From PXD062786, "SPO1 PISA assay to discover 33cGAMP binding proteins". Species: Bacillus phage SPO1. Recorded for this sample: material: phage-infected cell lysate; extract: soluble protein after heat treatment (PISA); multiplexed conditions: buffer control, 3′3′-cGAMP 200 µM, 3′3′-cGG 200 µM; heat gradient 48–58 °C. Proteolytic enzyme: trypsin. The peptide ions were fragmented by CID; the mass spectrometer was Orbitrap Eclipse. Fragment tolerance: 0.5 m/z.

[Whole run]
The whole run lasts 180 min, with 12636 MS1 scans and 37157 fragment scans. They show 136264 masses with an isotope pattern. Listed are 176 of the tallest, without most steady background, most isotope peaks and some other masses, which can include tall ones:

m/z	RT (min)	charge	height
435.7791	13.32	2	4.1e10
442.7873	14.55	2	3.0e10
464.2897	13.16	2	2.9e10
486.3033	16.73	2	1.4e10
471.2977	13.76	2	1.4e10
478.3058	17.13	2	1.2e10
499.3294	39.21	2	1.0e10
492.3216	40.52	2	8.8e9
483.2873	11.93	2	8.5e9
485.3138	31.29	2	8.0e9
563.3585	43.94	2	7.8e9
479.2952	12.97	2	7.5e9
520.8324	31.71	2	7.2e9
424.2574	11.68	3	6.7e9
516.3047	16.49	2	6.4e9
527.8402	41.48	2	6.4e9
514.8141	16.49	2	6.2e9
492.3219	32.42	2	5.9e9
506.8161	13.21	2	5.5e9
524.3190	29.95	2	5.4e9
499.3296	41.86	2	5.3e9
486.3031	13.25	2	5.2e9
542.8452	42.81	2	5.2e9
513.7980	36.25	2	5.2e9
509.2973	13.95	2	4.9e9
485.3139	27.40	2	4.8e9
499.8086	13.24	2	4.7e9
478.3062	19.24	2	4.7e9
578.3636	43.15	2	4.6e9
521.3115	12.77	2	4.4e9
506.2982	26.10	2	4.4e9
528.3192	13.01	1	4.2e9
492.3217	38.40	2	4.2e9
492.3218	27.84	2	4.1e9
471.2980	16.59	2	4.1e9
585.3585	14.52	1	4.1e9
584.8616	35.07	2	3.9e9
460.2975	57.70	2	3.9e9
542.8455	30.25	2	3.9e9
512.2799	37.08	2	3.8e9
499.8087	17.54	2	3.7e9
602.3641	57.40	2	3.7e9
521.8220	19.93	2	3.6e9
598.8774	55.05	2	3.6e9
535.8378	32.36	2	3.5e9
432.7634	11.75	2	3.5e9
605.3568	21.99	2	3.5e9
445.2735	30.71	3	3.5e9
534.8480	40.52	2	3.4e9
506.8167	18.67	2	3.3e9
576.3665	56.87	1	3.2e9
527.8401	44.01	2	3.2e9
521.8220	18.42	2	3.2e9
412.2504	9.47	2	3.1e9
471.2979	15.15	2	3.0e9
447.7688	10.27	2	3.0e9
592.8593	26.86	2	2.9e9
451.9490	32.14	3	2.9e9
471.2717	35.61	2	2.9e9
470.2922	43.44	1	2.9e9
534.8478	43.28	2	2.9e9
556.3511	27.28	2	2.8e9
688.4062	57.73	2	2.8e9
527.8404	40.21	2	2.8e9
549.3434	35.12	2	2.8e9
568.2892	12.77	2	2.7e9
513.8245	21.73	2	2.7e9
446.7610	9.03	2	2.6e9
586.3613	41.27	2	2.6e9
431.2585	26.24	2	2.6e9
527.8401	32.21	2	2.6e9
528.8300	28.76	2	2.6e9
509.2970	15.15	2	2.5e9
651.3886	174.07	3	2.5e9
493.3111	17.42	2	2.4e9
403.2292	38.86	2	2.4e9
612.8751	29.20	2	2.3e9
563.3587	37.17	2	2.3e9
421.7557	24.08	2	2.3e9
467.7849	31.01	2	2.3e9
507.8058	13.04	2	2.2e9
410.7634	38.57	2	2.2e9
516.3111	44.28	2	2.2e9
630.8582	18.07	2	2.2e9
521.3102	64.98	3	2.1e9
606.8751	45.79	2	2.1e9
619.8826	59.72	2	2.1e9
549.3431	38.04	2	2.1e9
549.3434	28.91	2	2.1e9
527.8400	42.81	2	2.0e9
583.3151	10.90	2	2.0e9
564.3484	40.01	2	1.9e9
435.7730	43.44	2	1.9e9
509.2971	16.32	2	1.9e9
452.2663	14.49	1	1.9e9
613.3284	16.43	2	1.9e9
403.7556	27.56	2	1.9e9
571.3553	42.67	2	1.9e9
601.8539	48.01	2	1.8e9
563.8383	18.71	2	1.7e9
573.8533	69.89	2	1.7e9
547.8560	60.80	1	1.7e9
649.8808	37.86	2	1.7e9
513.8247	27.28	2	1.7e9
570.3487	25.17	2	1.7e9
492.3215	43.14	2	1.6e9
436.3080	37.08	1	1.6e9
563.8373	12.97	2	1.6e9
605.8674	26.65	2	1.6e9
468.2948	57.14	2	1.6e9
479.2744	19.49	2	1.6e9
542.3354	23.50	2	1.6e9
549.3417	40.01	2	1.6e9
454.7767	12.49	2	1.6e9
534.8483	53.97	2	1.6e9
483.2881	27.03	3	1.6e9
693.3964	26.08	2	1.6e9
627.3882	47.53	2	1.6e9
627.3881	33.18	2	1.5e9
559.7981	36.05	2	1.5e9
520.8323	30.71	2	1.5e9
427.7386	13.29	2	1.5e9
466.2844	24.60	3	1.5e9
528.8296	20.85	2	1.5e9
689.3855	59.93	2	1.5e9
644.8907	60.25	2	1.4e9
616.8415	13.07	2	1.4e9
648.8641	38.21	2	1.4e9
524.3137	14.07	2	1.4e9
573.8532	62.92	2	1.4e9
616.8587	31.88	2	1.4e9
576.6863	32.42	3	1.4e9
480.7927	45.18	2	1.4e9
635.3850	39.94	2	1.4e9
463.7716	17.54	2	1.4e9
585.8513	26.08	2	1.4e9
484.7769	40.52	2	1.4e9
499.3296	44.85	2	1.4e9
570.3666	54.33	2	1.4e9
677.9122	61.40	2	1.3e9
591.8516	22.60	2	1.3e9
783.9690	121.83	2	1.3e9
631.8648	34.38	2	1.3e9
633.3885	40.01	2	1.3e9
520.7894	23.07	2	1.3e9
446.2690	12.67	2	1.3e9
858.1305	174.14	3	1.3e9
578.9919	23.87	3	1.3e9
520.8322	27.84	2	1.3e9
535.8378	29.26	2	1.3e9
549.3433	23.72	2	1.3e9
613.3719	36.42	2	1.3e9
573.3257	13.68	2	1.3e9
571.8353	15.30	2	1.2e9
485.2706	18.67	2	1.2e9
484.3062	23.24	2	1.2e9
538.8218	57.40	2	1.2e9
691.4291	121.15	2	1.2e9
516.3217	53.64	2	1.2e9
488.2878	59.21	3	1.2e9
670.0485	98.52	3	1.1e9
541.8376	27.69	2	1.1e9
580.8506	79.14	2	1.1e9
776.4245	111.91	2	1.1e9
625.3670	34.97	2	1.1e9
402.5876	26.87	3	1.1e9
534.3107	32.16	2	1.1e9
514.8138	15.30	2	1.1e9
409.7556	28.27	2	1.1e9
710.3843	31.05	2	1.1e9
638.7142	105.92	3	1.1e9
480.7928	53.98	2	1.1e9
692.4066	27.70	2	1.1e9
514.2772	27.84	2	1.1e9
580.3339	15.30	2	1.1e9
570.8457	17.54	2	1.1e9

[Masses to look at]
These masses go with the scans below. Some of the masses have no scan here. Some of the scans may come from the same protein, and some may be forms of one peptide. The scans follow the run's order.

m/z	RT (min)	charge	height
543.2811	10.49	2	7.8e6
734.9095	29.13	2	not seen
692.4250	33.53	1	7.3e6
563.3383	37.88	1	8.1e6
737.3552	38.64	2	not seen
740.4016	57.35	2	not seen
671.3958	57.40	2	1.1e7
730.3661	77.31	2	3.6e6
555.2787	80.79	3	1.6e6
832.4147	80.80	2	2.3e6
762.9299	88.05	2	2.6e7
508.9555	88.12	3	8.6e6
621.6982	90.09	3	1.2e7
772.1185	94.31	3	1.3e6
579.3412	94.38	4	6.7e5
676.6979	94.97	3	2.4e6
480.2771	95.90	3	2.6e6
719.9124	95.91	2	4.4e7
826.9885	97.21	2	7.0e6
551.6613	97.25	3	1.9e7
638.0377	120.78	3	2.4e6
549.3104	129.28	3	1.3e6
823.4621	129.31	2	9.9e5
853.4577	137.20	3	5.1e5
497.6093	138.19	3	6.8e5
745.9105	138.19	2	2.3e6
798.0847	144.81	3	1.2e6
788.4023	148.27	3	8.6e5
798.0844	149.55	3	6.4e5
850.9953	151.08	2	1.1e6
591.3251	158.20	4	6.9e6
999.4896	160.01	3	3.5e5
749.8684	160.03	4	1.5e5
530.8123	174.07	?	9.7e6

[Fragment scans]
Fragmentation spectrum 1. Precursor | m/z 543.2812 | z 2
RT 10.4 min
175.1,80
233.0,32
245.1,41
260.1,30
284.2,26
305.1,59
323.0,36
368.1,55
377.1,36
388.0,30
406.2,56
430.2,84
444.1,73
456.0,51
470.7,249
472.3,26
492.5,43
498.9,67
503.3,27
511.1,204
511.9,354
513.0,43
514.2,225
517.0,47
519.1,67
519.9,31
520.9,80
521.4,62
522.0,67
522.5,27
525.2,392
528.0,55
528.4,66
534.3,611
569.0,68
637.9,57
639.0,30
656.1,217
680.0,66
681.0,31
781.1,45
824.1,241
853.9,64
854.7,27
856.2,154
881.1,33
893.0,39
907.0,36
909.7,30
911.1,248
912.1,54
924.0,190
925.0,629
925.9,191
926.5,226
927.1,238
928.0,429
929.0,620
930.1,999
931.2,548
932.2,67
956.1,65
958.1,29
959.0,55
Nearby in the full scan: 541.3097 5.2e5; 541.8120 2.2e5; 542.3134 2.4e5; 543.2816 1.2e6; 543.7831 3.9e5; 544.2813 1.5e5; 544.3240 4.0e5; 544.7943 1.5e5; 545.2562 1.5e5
First choice: [+304.2071]-TM[+31.9898]SPASR (90%)
Peak annotations:
- y1 +R, 175.1
- y4 +PAS, 430.2
- y5 +S, 517.0
- y6 +M[+31.9898], 680.0
- b1 +[+304.2071]-T, 406.2
- b2 +M[+31.9898], 569.0
- b3 +S, 656.1
- b5 +PA, 824.1
- b6 +S, 911.1
- precursor-H2O 2+, 534.3
- y6 isotope, 681.0
- b6 isotope, 912.1

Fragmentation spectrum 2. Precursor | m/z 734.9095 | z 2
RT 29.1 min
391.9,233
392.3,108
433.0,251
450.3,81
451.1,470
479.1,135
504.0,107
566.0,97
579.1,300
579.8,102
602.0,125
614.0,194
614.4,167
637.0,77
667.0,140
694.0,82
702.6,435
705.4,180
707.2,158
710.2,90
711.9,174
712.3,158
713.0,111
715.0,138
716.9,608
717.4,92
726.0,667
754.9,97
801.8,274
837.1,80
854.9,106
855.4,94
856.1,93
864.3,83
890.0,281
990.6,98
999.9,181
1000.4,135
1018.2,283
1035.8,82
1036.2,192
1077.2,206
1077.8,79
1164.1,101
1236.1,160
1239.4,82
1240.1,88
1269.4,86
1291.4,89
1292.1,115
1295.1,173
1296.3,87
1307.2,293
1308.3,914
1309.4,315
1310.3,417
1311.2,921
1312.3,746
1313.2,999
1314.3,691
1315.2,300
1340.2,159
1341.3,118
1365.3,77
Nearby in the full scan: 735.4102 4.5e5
First choice: [+304.2071]-SSSTSTYK[+304.2071] (85%)
Peak annotations:
- y2 +YK[+304.2071], 614.0
- y3 +T, 715.0
- y7, 1077.2
- b1 +[+304.2071]-S, 391.9
- b2 +S, 479.1
- b3 +S, 566.0
- b4 +T, 667.0
- b7 +STY, 1018.2
- y1-H2O, 433.0
- b6-H2O, 837.1
- y1 or a2, 451.1
- precursor-H2O 2+, 726.0

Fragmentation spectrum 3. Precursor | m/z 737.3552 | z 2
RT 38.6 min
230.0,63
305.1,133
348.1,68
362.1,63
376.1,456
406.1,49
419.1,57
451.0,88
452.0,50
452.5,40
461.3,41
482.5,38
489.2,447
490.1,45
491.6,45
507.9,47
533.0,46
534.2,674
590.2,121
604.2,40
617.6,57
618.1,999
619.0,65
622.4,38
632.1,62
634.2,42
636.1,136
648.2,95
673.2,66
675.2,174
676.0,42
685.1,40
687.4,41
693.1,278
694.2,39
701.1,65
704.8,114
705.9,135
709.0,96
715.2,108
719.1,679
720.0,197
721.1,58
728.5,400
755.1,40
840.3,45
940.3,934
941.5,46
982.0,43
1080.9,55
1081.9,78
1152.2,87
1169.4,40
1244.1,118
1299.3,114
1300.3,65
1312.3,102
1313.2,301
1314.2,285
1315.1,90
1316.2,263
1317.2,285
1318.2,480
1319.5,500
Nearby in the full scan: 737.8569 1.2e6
First choice: [+304.2071]-GGDGGNGM[+31.9898]VAFR (90%)
Peak annotations:
- y9, 940.3
- b1 +[+304.2071]-G, 362.1
- b2 +G, 419.1
- b3 +D, 534.2
- b5 +GG, 648.2
- b10, 1152.2
- b11 +F, 1299.3
- y2-NH3, 305.1
- y3-NH3, 376.1
- precursor-H2O 2+, 728.5
- y9 isotope, 941.5
- b11 isotope, 1300.3

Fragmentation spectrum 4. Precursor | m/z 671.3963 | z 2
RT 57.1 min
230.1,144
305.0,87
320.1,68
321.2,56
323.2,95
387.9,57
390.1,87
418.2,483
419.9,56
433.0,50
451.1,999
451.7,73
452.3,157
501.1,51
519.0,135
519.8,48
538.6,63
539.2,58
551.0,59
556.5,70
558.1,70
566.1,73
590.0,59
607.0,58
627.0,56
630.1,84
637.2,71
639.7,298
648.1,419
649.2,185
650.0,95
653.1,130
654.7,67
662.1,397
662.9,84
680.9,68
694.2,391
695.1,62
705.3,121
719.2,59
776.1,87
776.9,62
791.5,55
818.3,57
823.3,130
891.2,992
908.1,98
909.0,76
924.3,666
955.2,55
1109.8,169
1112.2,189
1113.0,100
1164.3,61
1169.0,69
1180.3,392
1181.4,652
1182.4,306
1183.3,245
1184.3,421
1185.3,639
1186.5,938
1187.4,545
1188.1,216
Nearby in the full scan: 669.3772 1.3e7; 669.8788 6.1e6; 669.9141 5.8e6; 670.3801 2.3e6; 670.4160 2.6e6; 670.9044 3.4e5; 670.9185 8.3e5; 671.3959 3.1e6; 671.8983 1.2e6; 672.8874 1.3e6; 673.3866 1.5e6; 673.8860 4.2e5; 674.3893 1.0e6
First choice: [+304.2071]-LTEGADK[+304.2071] (99%)
Peak annotations:
- y1 +K[+304.2071], 451.1
- y2 +D, 566.1
- y3 +A, 637.2
- y4 +G, 694.2
- y5 +E, 823.3
- y6 +T, 924.3
- b1 +[+304.2071]-L, 418.2
- b2 +T, 519.0
- b3 +E, 648.1
- b4 +G, 705.3
- b5 +A, 776.1
- b6 +D, 891.2
- y1-H2O, 433.0
- b2-H2O, 501.1
- b3-H2O, 630.1
- a1, 390.1
- precursor-H2O 2+, 662.1
- b2 isotope, 519.8
- b3 isotope, 649.2
- y4 isotope, 695.1

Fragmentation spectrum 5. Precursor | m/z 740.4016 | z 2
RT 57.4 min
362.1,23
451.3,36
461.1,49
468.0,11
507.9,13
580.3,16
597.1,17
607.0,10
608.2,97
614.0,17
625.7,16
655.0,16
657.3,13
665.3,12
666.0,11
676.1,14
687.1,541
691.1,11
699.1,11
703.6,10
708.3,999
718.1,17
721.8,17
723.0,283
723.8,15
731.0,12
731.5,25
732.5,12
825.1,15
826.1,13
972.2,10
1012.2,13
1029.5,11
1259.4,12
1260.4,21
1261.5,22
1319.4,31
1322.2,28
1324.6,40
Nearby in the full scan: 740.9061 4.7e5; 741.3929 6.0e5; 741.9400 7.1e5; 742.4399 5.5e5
First choice: [+304.2071]-YEEVM[+15.9949]GK[+304.2071] (95%)
Peak annotations:
- y1 +K[+304.2071], 451.3
- b3-H2O, 708.3

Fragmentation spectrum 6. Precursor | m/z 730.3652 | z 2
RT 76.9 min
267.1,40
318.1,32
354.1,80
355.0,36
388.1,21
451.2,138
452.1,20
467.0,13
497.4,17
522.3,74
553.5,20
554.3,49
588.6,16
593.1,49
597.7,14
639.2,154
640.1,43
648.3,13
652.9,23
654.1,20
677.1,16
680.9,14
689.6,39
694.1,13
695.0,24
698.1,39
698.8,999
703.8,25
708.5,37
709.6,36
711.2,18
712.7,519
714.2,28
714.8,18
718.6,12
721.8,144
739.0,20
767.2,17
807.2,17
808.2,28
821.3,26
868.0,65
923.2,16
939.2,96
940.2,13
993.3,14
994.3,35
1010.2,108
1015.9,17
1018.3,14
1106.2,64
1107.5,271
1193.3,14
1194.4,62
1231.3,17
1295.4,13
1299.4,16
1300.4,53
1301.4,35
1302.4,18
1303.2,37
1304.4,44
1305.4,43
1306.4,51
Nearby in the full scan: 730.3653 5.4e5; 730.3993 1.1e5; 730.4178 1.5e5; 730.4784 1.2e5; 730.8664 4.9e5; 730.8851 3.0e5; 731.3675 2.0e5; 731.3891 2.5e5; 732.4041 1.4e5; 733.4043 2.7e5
First choice: [+304.2071]-NSSTIDALSTM[+15.9949] (50%)
Peak annotations:
- y2 +TM[+15.9949], 267.1
- y3 +S, 354.1
- b3 +[+304.2071]-NSS, 593.1

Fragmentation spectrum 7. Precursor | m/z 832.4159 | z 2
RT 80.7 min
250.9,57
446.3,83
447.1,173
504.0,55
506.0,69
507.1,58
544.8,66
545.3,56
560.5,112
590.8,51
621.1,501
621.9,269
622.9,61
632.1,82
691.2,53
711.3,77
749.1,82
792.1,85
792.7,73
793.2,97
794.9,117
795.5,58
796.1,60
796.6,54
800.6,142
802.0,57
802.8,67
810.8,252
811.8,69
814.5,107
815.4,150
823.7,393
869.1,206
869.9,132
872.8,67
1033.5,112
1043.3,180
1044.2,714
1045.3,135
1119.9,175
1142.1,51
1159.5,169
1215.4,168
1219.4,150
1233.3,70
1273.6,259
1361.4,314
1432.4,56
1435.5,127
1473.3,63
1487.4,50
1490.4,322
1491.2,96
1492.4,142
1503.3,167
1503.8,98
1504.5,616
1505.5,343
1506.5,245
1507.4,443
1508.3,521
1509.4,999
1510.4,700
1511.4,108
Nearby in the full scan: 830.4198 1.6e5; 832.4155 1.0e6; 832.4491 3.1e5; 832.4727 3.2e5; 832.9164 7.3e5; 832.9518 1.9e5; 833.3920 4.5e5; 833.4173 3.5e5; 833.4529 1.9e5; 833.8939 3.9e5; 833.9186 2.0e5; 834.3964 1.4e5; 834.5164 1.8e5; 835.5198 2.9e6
First choice: [+304.2071]-SNDTFYSLQER (90%)
Peak annotations:
- y4, 545.3
- y5 +S, 632.1
- y8 +TFY, 1043.3
- b2 +[+304.2071]-SN, 506.0
- b3 +D, 621.1
- b5 +TF, 869.1
- b8-NH3, 1215.4
- b3 isotope, 621.9
- b5 isotope, 869.9

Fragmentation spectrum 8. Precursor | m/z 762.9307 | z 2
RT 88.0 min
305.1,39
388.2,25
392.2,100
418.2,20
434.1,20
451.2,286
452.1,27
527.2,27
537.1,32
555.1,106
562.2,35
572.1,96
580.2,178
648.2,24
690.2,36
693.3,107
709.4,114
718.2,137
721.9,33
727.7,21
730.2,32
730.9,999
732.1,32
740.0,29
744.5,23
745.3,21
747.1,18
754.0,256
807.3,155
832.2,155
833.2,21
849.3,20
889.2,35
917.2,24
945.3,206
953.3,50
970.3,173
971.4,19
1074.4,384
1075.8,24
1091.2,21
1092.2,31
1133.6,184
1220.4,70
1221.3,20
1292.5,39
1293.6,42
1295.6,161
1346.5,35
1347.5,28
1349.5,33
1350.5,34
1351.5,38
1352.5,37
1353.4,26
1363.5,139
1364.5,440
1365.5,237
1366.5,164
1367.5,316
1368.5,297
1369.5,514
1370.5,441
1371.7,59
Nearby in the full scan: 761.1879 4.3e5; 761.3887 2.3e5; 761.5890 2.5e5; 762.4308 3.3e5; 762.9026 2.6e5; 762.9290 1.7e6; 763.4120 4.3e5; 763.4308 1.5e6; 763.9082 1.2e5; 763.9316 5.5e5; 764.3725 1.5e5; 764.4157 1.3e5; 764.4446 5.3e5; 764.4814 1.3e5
First choice: [+304.2071]-SYYNLEK[+304.2071] (99%)
Peak annotations:
- y1 +K[+304.2071], 451.2
- y2 +E, 580.2
- y3 +L, 693.3
- y4 +N, 807.3
- y5 +Y, 970.3
- y6 +Y, 1133.6
- b1 +[+304.2071]-S, 392.2
- b2 +Y, 555.1
- b3 +Y, 718.2
- b4 +N, 832.2
- b5 +L, 945.3
- b6 +E, 1074.4
- y1-NH3, 434.1
- y2-H2O, 562.2
- y5-NH3, 953.3
- b2-H2O, 537.1
- a2, 527.2
- a3, 690.2
- precursor-H2O 2+, 754.0
- y1 isotope, 452.1
- b4 isotope, 833.2
- y5 isotope, 971.4

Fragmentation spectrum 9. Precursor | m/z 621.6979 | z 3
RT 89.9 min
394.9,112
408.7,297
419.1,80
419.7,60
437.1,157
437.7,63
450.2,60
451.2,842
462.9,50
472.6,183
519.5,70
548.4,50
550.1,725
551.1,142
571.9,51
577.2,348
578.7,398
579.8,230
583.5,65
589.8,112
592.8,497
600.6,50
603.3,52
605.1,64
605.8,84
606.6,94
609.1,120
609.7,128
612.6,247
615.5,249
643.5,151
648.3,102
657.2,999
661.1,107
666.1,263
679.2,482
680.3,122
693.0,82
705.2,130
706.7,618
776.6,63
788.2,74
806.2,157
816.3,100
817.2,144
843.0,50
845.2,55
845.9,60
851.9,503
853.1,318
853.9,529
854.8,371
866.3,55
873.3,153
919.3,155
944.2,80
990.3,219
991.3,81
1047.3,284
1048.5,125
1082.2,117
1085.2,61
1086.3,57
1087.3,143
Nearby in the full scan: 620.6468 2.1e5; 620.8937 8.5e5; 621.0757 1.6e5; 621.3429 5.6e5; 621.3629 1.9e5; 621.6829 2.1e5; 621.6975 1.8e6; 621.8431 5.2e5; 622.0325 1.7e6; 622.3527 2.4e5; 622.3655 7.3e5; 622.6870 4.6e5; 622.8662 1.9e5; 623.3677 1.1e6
First choice: [+304.2071]-TLGETIAGHEVK[+304.2071] (99%)
Peak annotations:
- y2 +VK[+304.2071], 550.1
- y3 +E, 679.2
- y4 +H, 816.3
- y4 2+, 408.7
- y5 +G, 873.3
- y5 2+, 437.1
- y6 2+ +A, 472.6
- b4, 705.2
- b5 +T, 806.2
- b6 +I, 919.3
- b7 +A, 990.3
- b8 +G, 1047.3
- b9 2+ +H, 592.8
- b10 2+ +E, 657.2
- b11 2+ +V, 706.7
- b5-H2O, 788.2
- b10-H2O 2+, 648.3
- b6-H2O 2+ or y1, 451.2
- precursor-H2O 3+, 615.5
- y2 isotope, 551.1
- y3 isotope, 680.3
- b7 isotope, 991.3
- b8 isotope, 1048.5

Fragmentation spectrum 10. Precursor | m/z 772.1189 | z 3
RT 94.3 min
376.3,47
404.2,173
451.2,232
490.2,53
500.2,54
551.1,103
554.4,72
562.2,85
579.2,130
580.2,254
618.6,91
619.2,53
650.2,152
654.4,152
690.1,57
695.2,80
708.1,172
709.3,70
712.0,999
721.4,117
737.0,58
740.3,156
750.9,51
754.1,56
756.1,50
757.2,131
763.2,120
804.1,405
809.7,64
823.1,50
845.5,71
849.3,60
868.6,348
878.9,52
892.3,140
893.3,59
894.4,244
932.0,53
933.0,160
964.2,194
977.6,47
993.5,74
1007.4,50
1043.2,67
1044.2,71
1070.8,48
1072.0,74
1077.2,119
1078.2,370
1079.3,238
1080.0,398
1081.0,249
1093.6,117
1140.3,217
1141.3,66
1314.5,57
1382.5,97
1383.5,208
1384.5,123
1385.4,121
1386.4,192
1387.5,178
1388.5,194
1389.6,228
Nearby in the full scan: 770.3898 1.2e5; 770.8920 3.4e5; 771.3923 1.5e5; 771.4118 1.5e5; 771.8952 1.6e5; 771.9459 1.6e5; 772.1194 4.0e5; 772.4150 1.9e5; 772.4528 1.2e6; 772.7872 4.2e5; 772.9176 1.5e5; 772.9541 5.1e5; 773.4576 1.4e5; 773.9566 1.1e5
First choice: [+304.2071]-K[+304.2071]IEQEADLAEQK[+304.2071] (99%)
Peak annotations:
- y1 +K[+304.2071], 451.2
- y2 +Q, 579.2
- y3 +E, 708.1
- y5 +LA, 892.3
- y6 +D, 1007.4
- y7 +A, 1078.2
- b3 2+ +[+304.2071]-K[+304.2071]IE, 490.2
- b4 2+ +Q, 554.4
- b5 2+ +E, 618.6
- b6 2+ +A, 654.4
- b7 2+ +D, 712.0
- b9 2+ +LA, 804.1
- b10 2+ +E, 868.6
- b11 2+ +Q, 933.0
- y2-NH3, 562.2
- y3-H2O, 690.1
- y5 isotope, 893.3
- y7 isotope, 1079.3

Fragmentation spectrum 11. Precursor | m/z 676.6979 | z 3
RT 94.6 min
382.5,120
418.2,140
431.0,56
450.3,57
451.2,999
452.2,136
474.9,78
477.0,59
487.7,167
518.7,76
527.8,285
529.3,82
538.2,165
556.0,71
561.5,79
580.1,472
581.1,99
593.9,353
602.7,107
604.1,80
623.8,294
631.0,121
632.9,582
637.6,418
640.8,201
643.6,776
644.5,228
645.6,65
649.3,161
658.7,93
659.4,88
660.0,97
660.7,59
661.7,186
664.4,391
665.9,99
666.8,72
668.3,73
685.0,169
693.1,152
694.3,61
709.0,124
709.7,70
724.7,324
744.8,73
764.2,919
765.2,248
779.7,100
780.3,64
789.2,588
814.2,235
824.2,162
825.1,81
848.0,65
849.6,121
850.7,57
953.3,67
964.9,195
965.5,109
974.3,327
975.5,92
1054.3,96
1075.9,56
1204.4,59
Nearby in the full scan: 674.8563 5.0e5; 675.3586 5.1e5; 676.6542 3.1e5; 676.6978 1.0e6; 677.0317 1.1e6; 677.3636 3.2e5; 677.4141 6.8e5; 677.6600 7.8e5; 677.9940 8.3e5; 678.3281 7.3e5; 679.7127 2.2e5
First choice: [+304.2071]-IM[+15.9949]GAAPITEDEEK[+304.2071] (99%)
Peak annotations:
- y1 +K[+304.2071], 451.2
- y2 +E, 580.1
- y3 +E, 709.0
- y4 +D, 824.2
- y5 +E, 953.3
- y5 2+, 477.0
- y6 +T, 1054.3
- y6 2+, 527.8
- y8 2+ +PI, 632.9
- y9 2+ +A, 668.3
- b1 +[+304.2071]-I, 418.2
- b4 +M[+15.9949]GA, 693.1
- b5 +A, 764.2
- b6 2+ +P, 431.0
- b7 +I, 974.3
- b7 2+, 487.7
- b8 2+ +T, 538.2
- b9 +E, 1204.4
- b9 2+, 602.7
- b11 2+ +DE, 724.7
- b12 2+ +E, 789.2
- y6-H2O 2+, 518.7
- y8-H2O 2+, 623.8
- b3-H2O, 604.1
- b8-H2O 2+, 529.3
- b12-H2O 2+, 780.3
- a3 or b9-H2O 2+, 593.9
- y1 isotope, 452.2
- y2 isotope, 581.1
- b5 isotope, 765.2
- y4 isotope, 825.1
- b7 isotope, 975.5

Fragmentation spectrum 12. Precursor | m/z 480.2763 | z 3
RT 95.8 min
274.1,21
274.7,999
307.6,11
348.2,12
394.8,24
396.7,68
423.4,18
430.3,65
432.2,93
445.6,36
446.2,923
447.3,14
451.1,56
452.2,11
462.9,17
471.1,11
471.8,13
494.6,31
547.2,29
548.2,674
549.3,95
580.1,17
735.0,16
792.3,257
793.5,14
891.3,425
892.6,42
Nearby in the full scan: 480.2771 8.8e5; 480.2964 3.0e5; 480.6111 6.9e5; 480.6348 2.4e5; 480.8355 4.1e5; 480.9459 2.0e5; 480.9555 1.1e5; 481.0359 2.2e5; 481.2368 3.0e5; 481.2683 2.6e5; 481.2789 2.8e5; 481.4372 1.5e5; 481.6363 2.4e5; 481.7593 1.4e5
First choice: [+304.2071]-DWEGVPK[+304.2071] (95%)
Peak annotations:
- y1 +K[+304.2071], 451.1
- y2 +P, 548.2
- y2 2+, 274.7
- b4, 792.3
- b4 2+, 396.7
- b5 +V, 891.3
- b5 2+, 446.2
- b6 2+ +P, 494.6
- y1 isotope, 452.2
- y2 isotope, 549.3

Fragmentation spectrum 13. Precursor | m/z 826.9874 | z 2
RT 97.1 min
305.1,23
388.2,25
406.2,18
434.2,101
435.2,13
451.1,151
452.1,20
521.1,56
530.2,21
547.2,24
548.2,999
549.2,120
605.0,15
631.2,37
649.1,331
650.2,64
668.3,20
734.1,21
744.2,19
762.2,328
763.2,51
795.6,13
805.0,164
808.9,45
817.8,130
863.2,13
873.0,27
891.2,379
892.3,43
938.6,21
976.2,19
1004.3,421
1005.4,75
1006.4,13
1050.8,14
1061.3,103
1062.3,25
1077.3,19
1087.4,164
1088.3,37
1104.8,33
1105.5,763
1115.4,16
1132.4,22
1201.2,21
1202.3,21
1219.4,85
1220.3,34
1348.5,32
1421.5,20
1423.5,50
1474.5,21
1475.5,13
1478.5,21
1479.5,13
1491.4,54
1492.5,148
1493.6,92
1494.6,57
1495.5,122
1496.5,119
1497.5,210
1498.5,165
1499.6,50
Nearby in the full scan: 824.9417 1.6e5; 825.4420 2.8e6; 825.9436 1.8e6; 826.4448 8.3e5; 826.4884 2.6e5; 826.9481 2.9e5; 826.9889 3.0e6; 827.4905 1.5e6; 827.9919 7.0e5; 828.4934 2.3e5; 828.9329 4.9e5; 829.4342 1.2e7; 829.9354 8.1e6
First choice: [+304.2071]-ESQLELTPK[+304.2071] (99%)
Peak annotations:
- y1 +K[+304.2071], 451.1
- y2 +P, 548.2
- y7, 1132.4
- y8 +S, 1219.4
- b2 +[+304.2071]-ES, 521.1
- b7, 1105.5
- b8 +P, 1202.3
- y2-H2O, 530.2
- b7-H2O, 1087.4
- a4, 734.1
- b1 or y1-NH3, 434.2
- y3 or b3, 649.1
- y4 or b4, 762.2
- y5 or b5, 891.2
- y6 or b6, 1004.3
- precursor-H2O 2+, 817.8
- y1 isotope, 452.1
- y2 isotope, 549.2
- y8 isotope, 1220.3

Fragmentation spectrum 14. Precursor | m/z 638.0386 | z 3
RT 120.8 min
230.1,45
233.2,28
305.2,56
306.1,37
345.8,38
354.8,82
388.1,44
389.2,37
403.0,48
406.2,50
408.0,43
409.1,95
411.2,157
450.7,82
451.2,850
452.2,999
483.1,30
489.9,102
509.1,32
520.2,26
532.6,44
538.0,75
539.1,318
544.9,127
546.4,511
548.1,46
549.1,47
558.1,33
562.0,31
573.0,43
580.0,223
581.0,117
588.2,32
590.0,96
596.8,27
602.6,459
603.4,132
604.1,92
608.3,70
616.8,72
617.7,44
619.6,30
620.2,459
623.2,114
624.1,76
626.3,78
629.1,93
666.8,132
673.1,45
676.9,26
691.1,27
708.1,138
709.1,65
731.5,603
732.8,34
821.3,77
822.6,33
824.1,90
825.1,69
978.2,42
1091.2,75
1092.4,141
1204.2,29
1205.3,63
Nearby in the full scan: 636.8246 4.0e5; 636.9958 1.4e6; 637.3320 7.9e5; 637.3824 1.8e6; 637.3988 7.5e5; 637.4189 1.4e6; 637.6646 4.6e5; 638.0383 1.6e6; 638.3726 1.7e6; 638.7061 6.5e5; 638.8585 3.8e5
First choice: [+304.2071]-IYENPGIIQEK[+304.2071] (99%)
Peak annotations:
- y1 +K[+304.2071], 451.2
- y2 +E, 580.0
- y3 +Q, 708.1
- y3 2+, 354.8
- y4 +I, 821.3
- y4 2+, 411.2
- y7 2+ +PGI, 544.9
- b4, 824.1
- b6 +PG, 978.2
- b6 2+, 489.9
- b7 2+ +I, 546.4
- b8 2+ +I, 602.6
- b9 2+ +Q, 666.8
- b10 2+ +E, 731.5
- y2-H2O, 562.0
- y3-NH3, 691.1
- b5-H2O 2+, 452.2
- y3 isotope, 709.1

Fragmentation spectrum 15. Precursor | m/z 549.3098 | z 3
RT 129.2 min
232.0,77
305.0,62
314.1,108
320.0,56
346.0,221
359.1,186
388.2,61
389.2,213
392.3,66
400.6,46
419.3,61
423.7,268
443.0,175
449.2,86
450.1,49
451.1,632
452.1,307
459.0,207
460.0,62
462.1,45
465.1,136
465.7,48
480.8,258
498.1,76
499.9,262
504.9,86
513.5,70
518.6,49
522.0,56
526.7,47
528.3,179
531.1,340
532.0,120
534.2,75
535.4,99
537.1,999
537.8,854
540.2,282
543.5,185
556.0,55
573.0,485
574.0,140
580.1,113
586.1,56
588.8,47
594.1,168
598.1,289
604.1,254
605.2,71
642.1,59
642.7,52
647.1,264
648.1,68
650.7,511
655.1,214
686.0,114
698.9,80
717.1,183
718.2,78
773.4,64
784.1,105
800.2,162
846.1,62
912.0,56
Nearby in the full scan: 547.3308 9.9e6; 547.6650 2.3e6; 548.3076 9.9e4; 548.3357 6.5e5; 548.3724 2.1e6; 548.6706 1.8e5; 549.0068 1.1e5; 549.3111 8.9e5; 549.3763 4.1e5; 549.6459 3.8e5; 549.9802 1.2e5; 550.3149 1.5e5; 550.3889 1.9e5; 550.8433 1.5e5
First choice: [+304.2071]-AEVLENLNLNGR (99%)
Peak annotations:
- y2 +GR, 232.0
- y3 +N, 346.0
- y4 +L, 459.0
- y5 +N, 573.0
- y6 +L, 686.0
- y7 +N, 800.2
- y7 2+, 400.6
- y8 2+ +E, 465.1
- b2 +[+304.2071]-AE, 504.9
- b3 +V, 604.1
- b4 +L, 717.1
- b6 2+ +EN, 480.8
- b7 2+ +L, 537.1
- b8 2+ +N, 594.1
- b9 2+ +L, 650.7
- y5-NH3, 556.0
- b7-H2O 2+, 528.3
- y4 isotope, 460.0
- y5 isotope, 574.0
- b3 isotope, 605.2
- b4 isotope, 718.2

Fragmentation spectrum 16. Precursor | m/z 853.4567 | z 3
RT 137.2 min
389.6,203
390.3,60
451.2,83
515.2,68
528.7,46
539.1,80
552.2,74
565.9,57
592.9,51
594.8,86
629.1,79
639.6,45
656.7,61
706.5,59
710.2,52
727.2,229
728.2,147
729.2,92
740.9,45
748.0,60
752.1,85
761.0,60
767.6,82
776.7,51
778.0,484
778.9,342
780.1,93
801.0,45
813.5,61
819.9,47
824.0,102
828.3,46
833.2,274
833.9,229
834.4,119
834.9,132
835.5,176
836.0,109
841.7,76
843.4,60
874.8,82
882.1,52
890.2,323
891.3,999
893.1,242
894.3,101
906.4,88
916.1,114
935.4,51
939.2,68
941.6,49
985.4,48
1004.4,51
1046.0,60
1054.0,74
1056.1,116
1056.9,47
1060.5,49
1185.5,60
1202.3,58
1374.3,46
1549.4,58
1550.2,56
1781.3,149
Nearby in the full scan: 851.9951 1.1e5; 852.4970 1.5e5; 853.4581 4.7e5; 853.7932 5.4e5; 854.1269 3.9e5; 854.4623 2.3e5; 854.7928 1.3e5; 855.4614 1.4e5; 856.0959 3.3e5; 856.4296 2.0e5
First choice: [+304.2071]-PIIVYPNSGEQYDPETK[+304.2071] (99%)
Peak annotations:
- y1 +K[+304.2071], 451.2
- y2 +T, 552.2
- y4 +PE, 778.0
- y4 2+, 389.6
- y5 +D, 893.1
- y6 +Y, 1056.1
- y6 2+, 528.7
- y13 2+, 916.1
- b2 +[+304.2071]-PI, 515.2
- b4 +IV, 727.2
- b5 +Y, 890.2
- b8 2+ +PNS, 594.8
- b10 +GE, 1374.3
- b11 2+ +Q, 752.1
- b12 2+ +Y, 833.2
- b13 2+ +D, 891.3
- b14 2+ +P, 939.2
- b12-H2O 2+, 824.0
- y5 isotope, 894.3
- y6 isotope, 1056.9

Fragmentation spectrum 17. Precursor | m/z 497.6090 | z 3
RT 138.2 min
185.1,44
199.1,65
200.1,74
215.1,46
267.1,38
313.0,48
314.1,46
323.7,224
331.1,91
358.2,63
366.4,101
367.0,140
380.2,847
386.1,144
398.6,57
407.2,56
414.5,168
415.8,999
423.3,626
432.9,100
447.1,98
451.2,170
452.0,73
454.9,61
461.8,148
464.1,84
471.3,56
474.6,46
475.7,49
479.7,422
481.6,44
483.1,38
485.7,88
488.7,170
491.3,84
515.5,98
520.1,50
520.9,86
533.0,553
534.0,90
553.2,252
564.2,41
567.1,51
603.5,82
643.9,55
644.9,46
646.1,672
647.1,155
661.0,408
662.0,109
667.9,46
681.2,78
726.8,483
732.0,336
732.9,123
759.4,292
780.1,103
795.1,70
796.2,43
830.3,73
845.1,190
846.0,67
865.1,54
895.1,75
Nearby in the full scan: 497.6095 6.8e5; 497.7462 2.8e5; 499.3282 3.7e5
First choice: [+304.2071]-TDIPLNATGER (85%)
Peak annotations:
- y5, 533.0
- y5 2+, 267.1
- y7 2+ +LN, 380.2
- y9 2+ +IP, 485.7
- b6 2+, 479.7
- b7 2+ +A, 515.5
- y5 isotope, 534.0

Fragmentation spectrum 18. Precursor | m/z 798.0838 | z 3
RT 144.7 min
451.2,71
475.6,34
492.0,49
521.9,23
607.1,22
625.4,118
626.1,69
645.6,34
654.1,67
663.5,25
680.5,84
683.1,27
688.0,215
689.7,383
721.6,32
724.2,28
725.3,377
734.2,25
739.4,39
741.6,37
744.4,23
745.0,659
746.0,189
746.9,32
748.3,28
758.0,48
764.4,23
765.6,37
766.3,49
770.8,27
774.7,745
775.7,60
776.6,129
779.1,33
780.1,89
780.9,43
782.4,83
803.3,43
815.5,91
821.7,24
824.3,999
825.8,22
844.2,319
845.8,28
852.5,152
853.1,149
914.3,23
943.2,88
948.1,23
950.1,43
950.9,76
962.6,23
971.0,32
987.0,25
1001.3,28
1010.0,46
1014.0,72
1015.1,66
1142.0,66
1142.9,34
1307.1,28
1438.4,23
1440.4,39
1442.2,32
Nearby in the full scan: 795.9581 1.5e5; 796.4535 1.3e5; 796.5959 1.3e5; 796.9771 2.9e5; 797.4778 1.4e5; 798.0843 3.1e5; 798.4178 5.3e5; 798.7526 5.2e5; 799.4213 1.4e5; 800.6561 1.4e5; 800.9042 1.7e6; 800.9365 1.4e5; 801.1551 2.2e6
First choice: [+304.2071]-NTAVLFGDGAGAAVVGPVSDDR (99%)
Peak annotations:
- y6, 688.0
- y7 +G, 745.0
- y8 +V, 844.2
- y9 +V, 943.2
- y13 2+, 607.1
- y16 2+ +GDG, 721.6
- b5, 803.3
- b11 2+, 654.1
- b12 2+ +A, 689.7
- b13 2+ +A, 725.3
- b14 2+ +V, 774.7
- b15 2+ +V, 824.3
- b16 2+ +G, 852.5
- b18 2+ +PV, 950.9
- b12-H2O 2+, 680.5
- b15-H2O 2+, 815.5
- y7 isotope, 746.0

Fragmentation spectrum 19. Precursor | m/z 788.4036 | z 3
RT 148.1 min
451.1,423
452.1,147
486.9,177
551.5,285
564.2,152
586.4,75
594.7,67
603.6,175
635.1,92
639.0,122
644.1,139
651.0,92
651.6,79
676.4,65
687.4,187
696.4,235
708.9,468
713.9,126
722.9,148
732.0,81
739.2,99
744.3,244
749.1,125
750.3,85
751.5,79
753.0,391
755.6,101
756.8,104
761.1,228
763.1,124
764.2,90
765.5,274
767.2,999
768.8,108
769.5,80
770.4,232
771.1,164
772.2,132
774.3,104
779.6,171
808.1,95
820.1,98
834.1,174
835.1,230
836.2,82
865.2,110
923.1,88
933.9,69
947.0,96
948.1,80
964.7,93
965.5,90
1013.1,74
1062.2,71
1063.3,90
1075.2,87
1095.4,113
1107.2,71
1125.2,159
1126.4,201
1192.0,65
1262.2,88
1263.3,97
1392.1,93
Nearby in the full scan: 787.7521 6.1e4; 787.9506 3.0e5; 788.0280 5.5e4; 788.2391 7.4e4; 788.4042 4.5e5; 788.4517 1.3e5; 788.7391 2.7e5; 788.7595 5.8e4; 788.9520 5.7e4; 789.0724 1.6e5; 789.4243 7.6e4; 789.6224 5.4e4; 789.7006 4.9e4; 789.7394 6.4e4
First choice: [+304.2071]-M[+15.9949]LGNVHEAEDIAQEAFIR (99%)
Peak annotations:
- y5, 635.1
- y6 +Q, 763.1
- y7 +A, 834.1
- y9 +DI, 1062.2
- y11 +AE, 1262.2
- y12 2+ +E, 696.4
- b5, 835.1
- b8 2+ +HEA, 586.4
- b9 2+ +E, 651.0
- b10 2+ +D, 708.9
- b11 2+ +I, 765.5
- b13 2+ +AQ, 865.2
- b15 2+ +EA, 964.7
- b5 isotope, 836.2

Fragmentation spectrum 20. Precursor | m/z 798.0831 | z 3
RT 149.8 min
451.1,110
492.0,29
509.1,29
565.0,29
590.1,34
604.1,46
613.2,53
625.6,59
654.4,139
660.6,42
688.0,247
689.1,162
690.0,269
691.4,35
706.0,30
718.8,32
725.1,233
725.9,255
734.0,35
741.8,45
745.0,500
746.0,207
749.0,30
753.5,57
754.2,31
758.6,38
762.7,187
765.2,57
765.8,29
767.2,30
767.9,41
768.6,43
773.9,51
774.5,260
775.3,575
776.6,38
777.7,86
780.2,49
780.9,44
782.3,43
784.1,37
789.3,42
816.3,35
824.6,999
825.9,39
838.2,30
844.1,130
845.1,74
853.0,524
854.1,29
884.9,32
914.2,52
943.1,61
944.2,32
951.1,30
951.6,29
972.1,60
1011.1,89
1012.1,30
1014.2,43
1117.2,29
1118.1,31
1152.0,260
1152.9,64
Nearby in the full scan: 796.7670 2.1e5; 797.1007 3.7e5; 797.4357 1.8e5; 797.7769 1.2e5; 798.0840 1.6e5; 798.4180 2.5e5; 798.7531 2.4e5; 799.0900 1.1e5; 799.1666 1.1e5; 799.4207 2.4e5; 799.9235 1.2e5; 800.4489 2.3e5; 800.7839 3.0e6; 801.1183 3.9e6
The same precursor as scan 18, but 5 min later. Shared peaks include scan 18's b13 2+, b14 2+, b15 2+, b16 2+, y6, y7, y8 and y9.
First choice: [+304.2071]-NTAVLFGDGAGAAVVGPVSDDR (90%)
Peak annotations:
- y6, 688.0
- y7 +G, 745.0
- y8 +V, 844.1
- y9 +V, 943.1
- y10 +A, 1014.2
- b11 2+, 654.4
- b13 2+ +AA, 725.1
- b14 2+ +V, 774.5
- b15 2+ +V, 824.6
- b16 2+ +G, 853.0
- b4 or b12 2+, 690.0
- y7 isotope, 746.0
- y8 isotope, 845.1
- y9 isotope, 944.2

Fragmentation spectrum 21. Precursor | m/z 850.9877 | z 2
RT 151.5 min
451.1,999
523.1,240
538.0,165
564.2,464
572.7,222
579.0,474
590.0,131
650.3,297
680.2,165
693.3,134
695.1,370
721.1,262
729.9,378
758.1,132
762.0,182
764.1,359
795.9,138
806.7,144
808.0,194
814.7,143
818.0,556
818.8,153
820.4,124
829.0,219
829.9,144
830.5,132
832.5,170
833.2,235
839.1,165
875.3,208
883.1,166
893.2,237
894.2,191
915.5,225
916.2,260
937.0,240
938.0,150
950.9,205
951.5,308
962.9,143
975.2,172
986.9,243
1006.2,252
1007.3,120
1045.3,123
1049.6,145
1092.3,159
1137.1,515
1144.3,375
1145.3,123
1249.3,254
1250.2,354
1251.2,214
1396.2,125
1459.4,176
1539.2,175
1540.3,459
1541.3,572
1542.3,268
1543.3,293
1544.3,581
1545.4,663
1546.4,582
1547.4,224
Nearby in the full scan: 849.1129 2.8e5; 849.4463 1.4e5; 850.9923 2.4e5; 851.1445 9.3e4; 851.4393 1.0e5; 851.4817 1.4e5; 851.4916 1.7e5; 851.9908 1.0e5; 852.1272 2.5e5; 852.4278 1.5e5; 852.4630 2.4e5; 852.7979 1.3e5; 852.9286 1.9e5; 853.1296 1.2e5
First choice: [+304.2071]-FNEIEAELK[+304.2071] (99%)
Peak annotations:
- y1 +K[+304.2071], 451.1
- y2 +L, 564.2
- y3 +E, 693.3
- y4 +A, 764.1
- y5 +E, 893.2
- y6 +I, 1006.2
- y8 +NE, 1249.3
- b3 +[+304.2071]-FNE, 695.1
- b4 +I, 808.0
- b5 +E, 937.0
- b7 +AE, 1137.1
- b8 +L, 1250.2
- a2, 538.0
- b5 isotope, 938.0
- y6 isotope, 1007.3
- b8 isotope, 1251.2

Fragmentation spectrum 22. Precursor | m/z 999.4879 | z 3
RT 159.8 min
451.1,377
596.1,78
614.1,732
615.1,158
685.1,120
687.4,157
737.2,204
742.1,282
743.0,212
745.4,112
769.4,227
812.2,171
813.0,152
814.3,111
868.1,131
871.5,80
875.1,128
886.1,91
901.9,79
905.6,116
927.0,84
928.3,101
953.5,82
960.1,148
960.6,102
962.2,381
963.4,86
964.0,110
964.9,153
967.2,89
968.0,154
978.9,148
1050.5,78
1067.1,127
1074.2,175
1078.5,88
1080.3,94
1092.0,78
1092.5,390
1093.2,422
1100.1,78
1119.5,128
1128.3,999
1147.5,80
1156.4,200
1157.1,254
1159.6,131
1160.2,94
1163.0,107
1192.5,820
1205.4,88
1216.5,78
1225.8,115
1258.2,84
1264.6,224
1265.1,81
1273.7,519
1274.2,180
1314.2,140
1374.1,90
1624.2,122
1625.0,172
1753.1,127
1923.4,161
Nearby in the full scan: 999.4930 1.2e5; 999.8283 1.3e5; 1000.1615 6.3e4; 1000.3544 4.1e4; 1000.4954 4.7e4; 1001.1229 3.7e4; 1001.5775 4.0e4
First choice: [+304.2071]-YTGDGGASQGDFYEGINFAGAYK[+304.2071] (99%)
Peak annotations:
- y1 +K[+304.2071], 451.1
- y2 +Y, 614.1
- y3 +A, 685.1
- y4 +G, 742.1
- y7 +NFA, 1074.2
- y10 2+ +EGI, 687.4
- y14 2+, 928.3
- y18 2+, 1100.1
- y22 2+, 1265.1
- b13 2+, 812.2
- b15 2+ +EG, 905.6
- b16 2+ +I, 962.2
- b18 2+ +NF, 1092.5
- b20 2+ +AG, 1156.4
- b22 2+ +AY, 1273.7
- y2-H2O, 596.1
- y21-H2O 2+, 1205.4
- b20-H2O 2+, 1147.5
- y19 2+ or b19 2+, 1128.3
- y2 isotope, 615.1

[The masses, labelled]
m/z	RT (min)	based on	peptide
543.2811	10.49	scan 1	[+304.2071]-TM[+31.9898]SPASR
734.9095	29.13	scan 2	[+304.2071]-SSSTSTYK[+304.2071]
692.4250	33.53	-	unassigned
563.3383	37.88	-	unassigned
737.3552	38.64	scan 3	[+304.2071]-GGDGGNGM[+31.9898]VAFR
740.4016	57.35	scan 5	[+304.2071]-YEEVM[+15.9949]GK[+304.2071]
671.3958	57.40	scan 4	[+304.2071]-LTEGADK[+304.2071]
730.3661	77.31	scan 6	[+304.2071]-NSSTIDALSTM[+15.9949] (uncertain)
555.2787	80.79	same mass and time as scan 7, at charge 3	[+304.2071]-SNDTFYSLQER
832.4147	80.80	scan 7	[+304.2071]-SNDTFYSLQER
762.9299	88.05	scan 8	[+304.2071]-SYYNLEK[+304.2071]
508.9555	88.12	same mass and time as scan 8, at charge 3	[+304.2071]-SYYNLEK[+304.2071]
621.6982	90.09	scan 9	[+304.2071]-TLGETIAGHEVK[+304.2071]
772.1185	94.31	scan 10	[+304.2071]-K[+304.2071]IEQEADLAEQK[+304.2071]
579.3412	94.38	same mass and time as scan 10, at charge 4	[+304.2071]-K[+304.2071]IEQEADLAEQK[+304.2071]
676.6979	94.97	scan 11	[+304.2071]-IM[+15.9949]GAAPITEDEEK[+304.2071]
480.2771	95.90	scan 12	[+304.2071]-DWEGVPK[+304.2071]
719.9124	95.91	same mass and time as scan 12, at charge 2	[+304.2071]-DWEGVPK[+304.2071]
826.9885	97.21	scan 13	[+304.2071]-ESQLELTPK[+304.2071]
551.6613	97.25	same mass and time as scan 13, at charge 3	[+304.2071]-ESQLELTPK[+304.2071]
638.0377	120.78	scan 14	[+304.2071]-IYENPGIIQEK[+304.2071]
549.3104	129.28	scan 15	[+304.2071]-AEVLENLNLNGR
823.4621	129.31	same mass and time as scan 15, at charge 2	[+304.2071]-AEVLENLNLNGR
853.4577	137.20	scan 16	[+304.2071]-PIIVYPNSGEQYDPETK[+304.2071]
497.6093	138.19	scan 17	[+304.2071]-TDIPLNATGER
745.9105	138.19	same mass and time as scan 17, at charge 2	[+304.2071]-TDIPLNATGER
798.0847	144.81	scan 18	[+304.2071]-NTAVLFGDGAGAAVVGPVSDDR
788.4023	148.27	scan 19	[+304.2071]-M[+15.9949]LGNVHEAEDIAQEAFIR
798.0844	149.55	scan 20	[+304.2071]-NTAVLFGDGAGAAVVGPVSDDR
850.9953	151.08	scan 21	[+304.2071]-FNEIEAELK[+304.2071]
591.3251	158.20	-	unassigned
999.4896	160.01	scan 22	[+304.2071]-YTGDGGASQGDFYEGINFAGAYK[+304.2071]
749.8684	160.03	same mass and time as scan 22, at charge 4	[+304.2071]-YTGDGGASQGDFYEGINFAGAYK[+304.2071]
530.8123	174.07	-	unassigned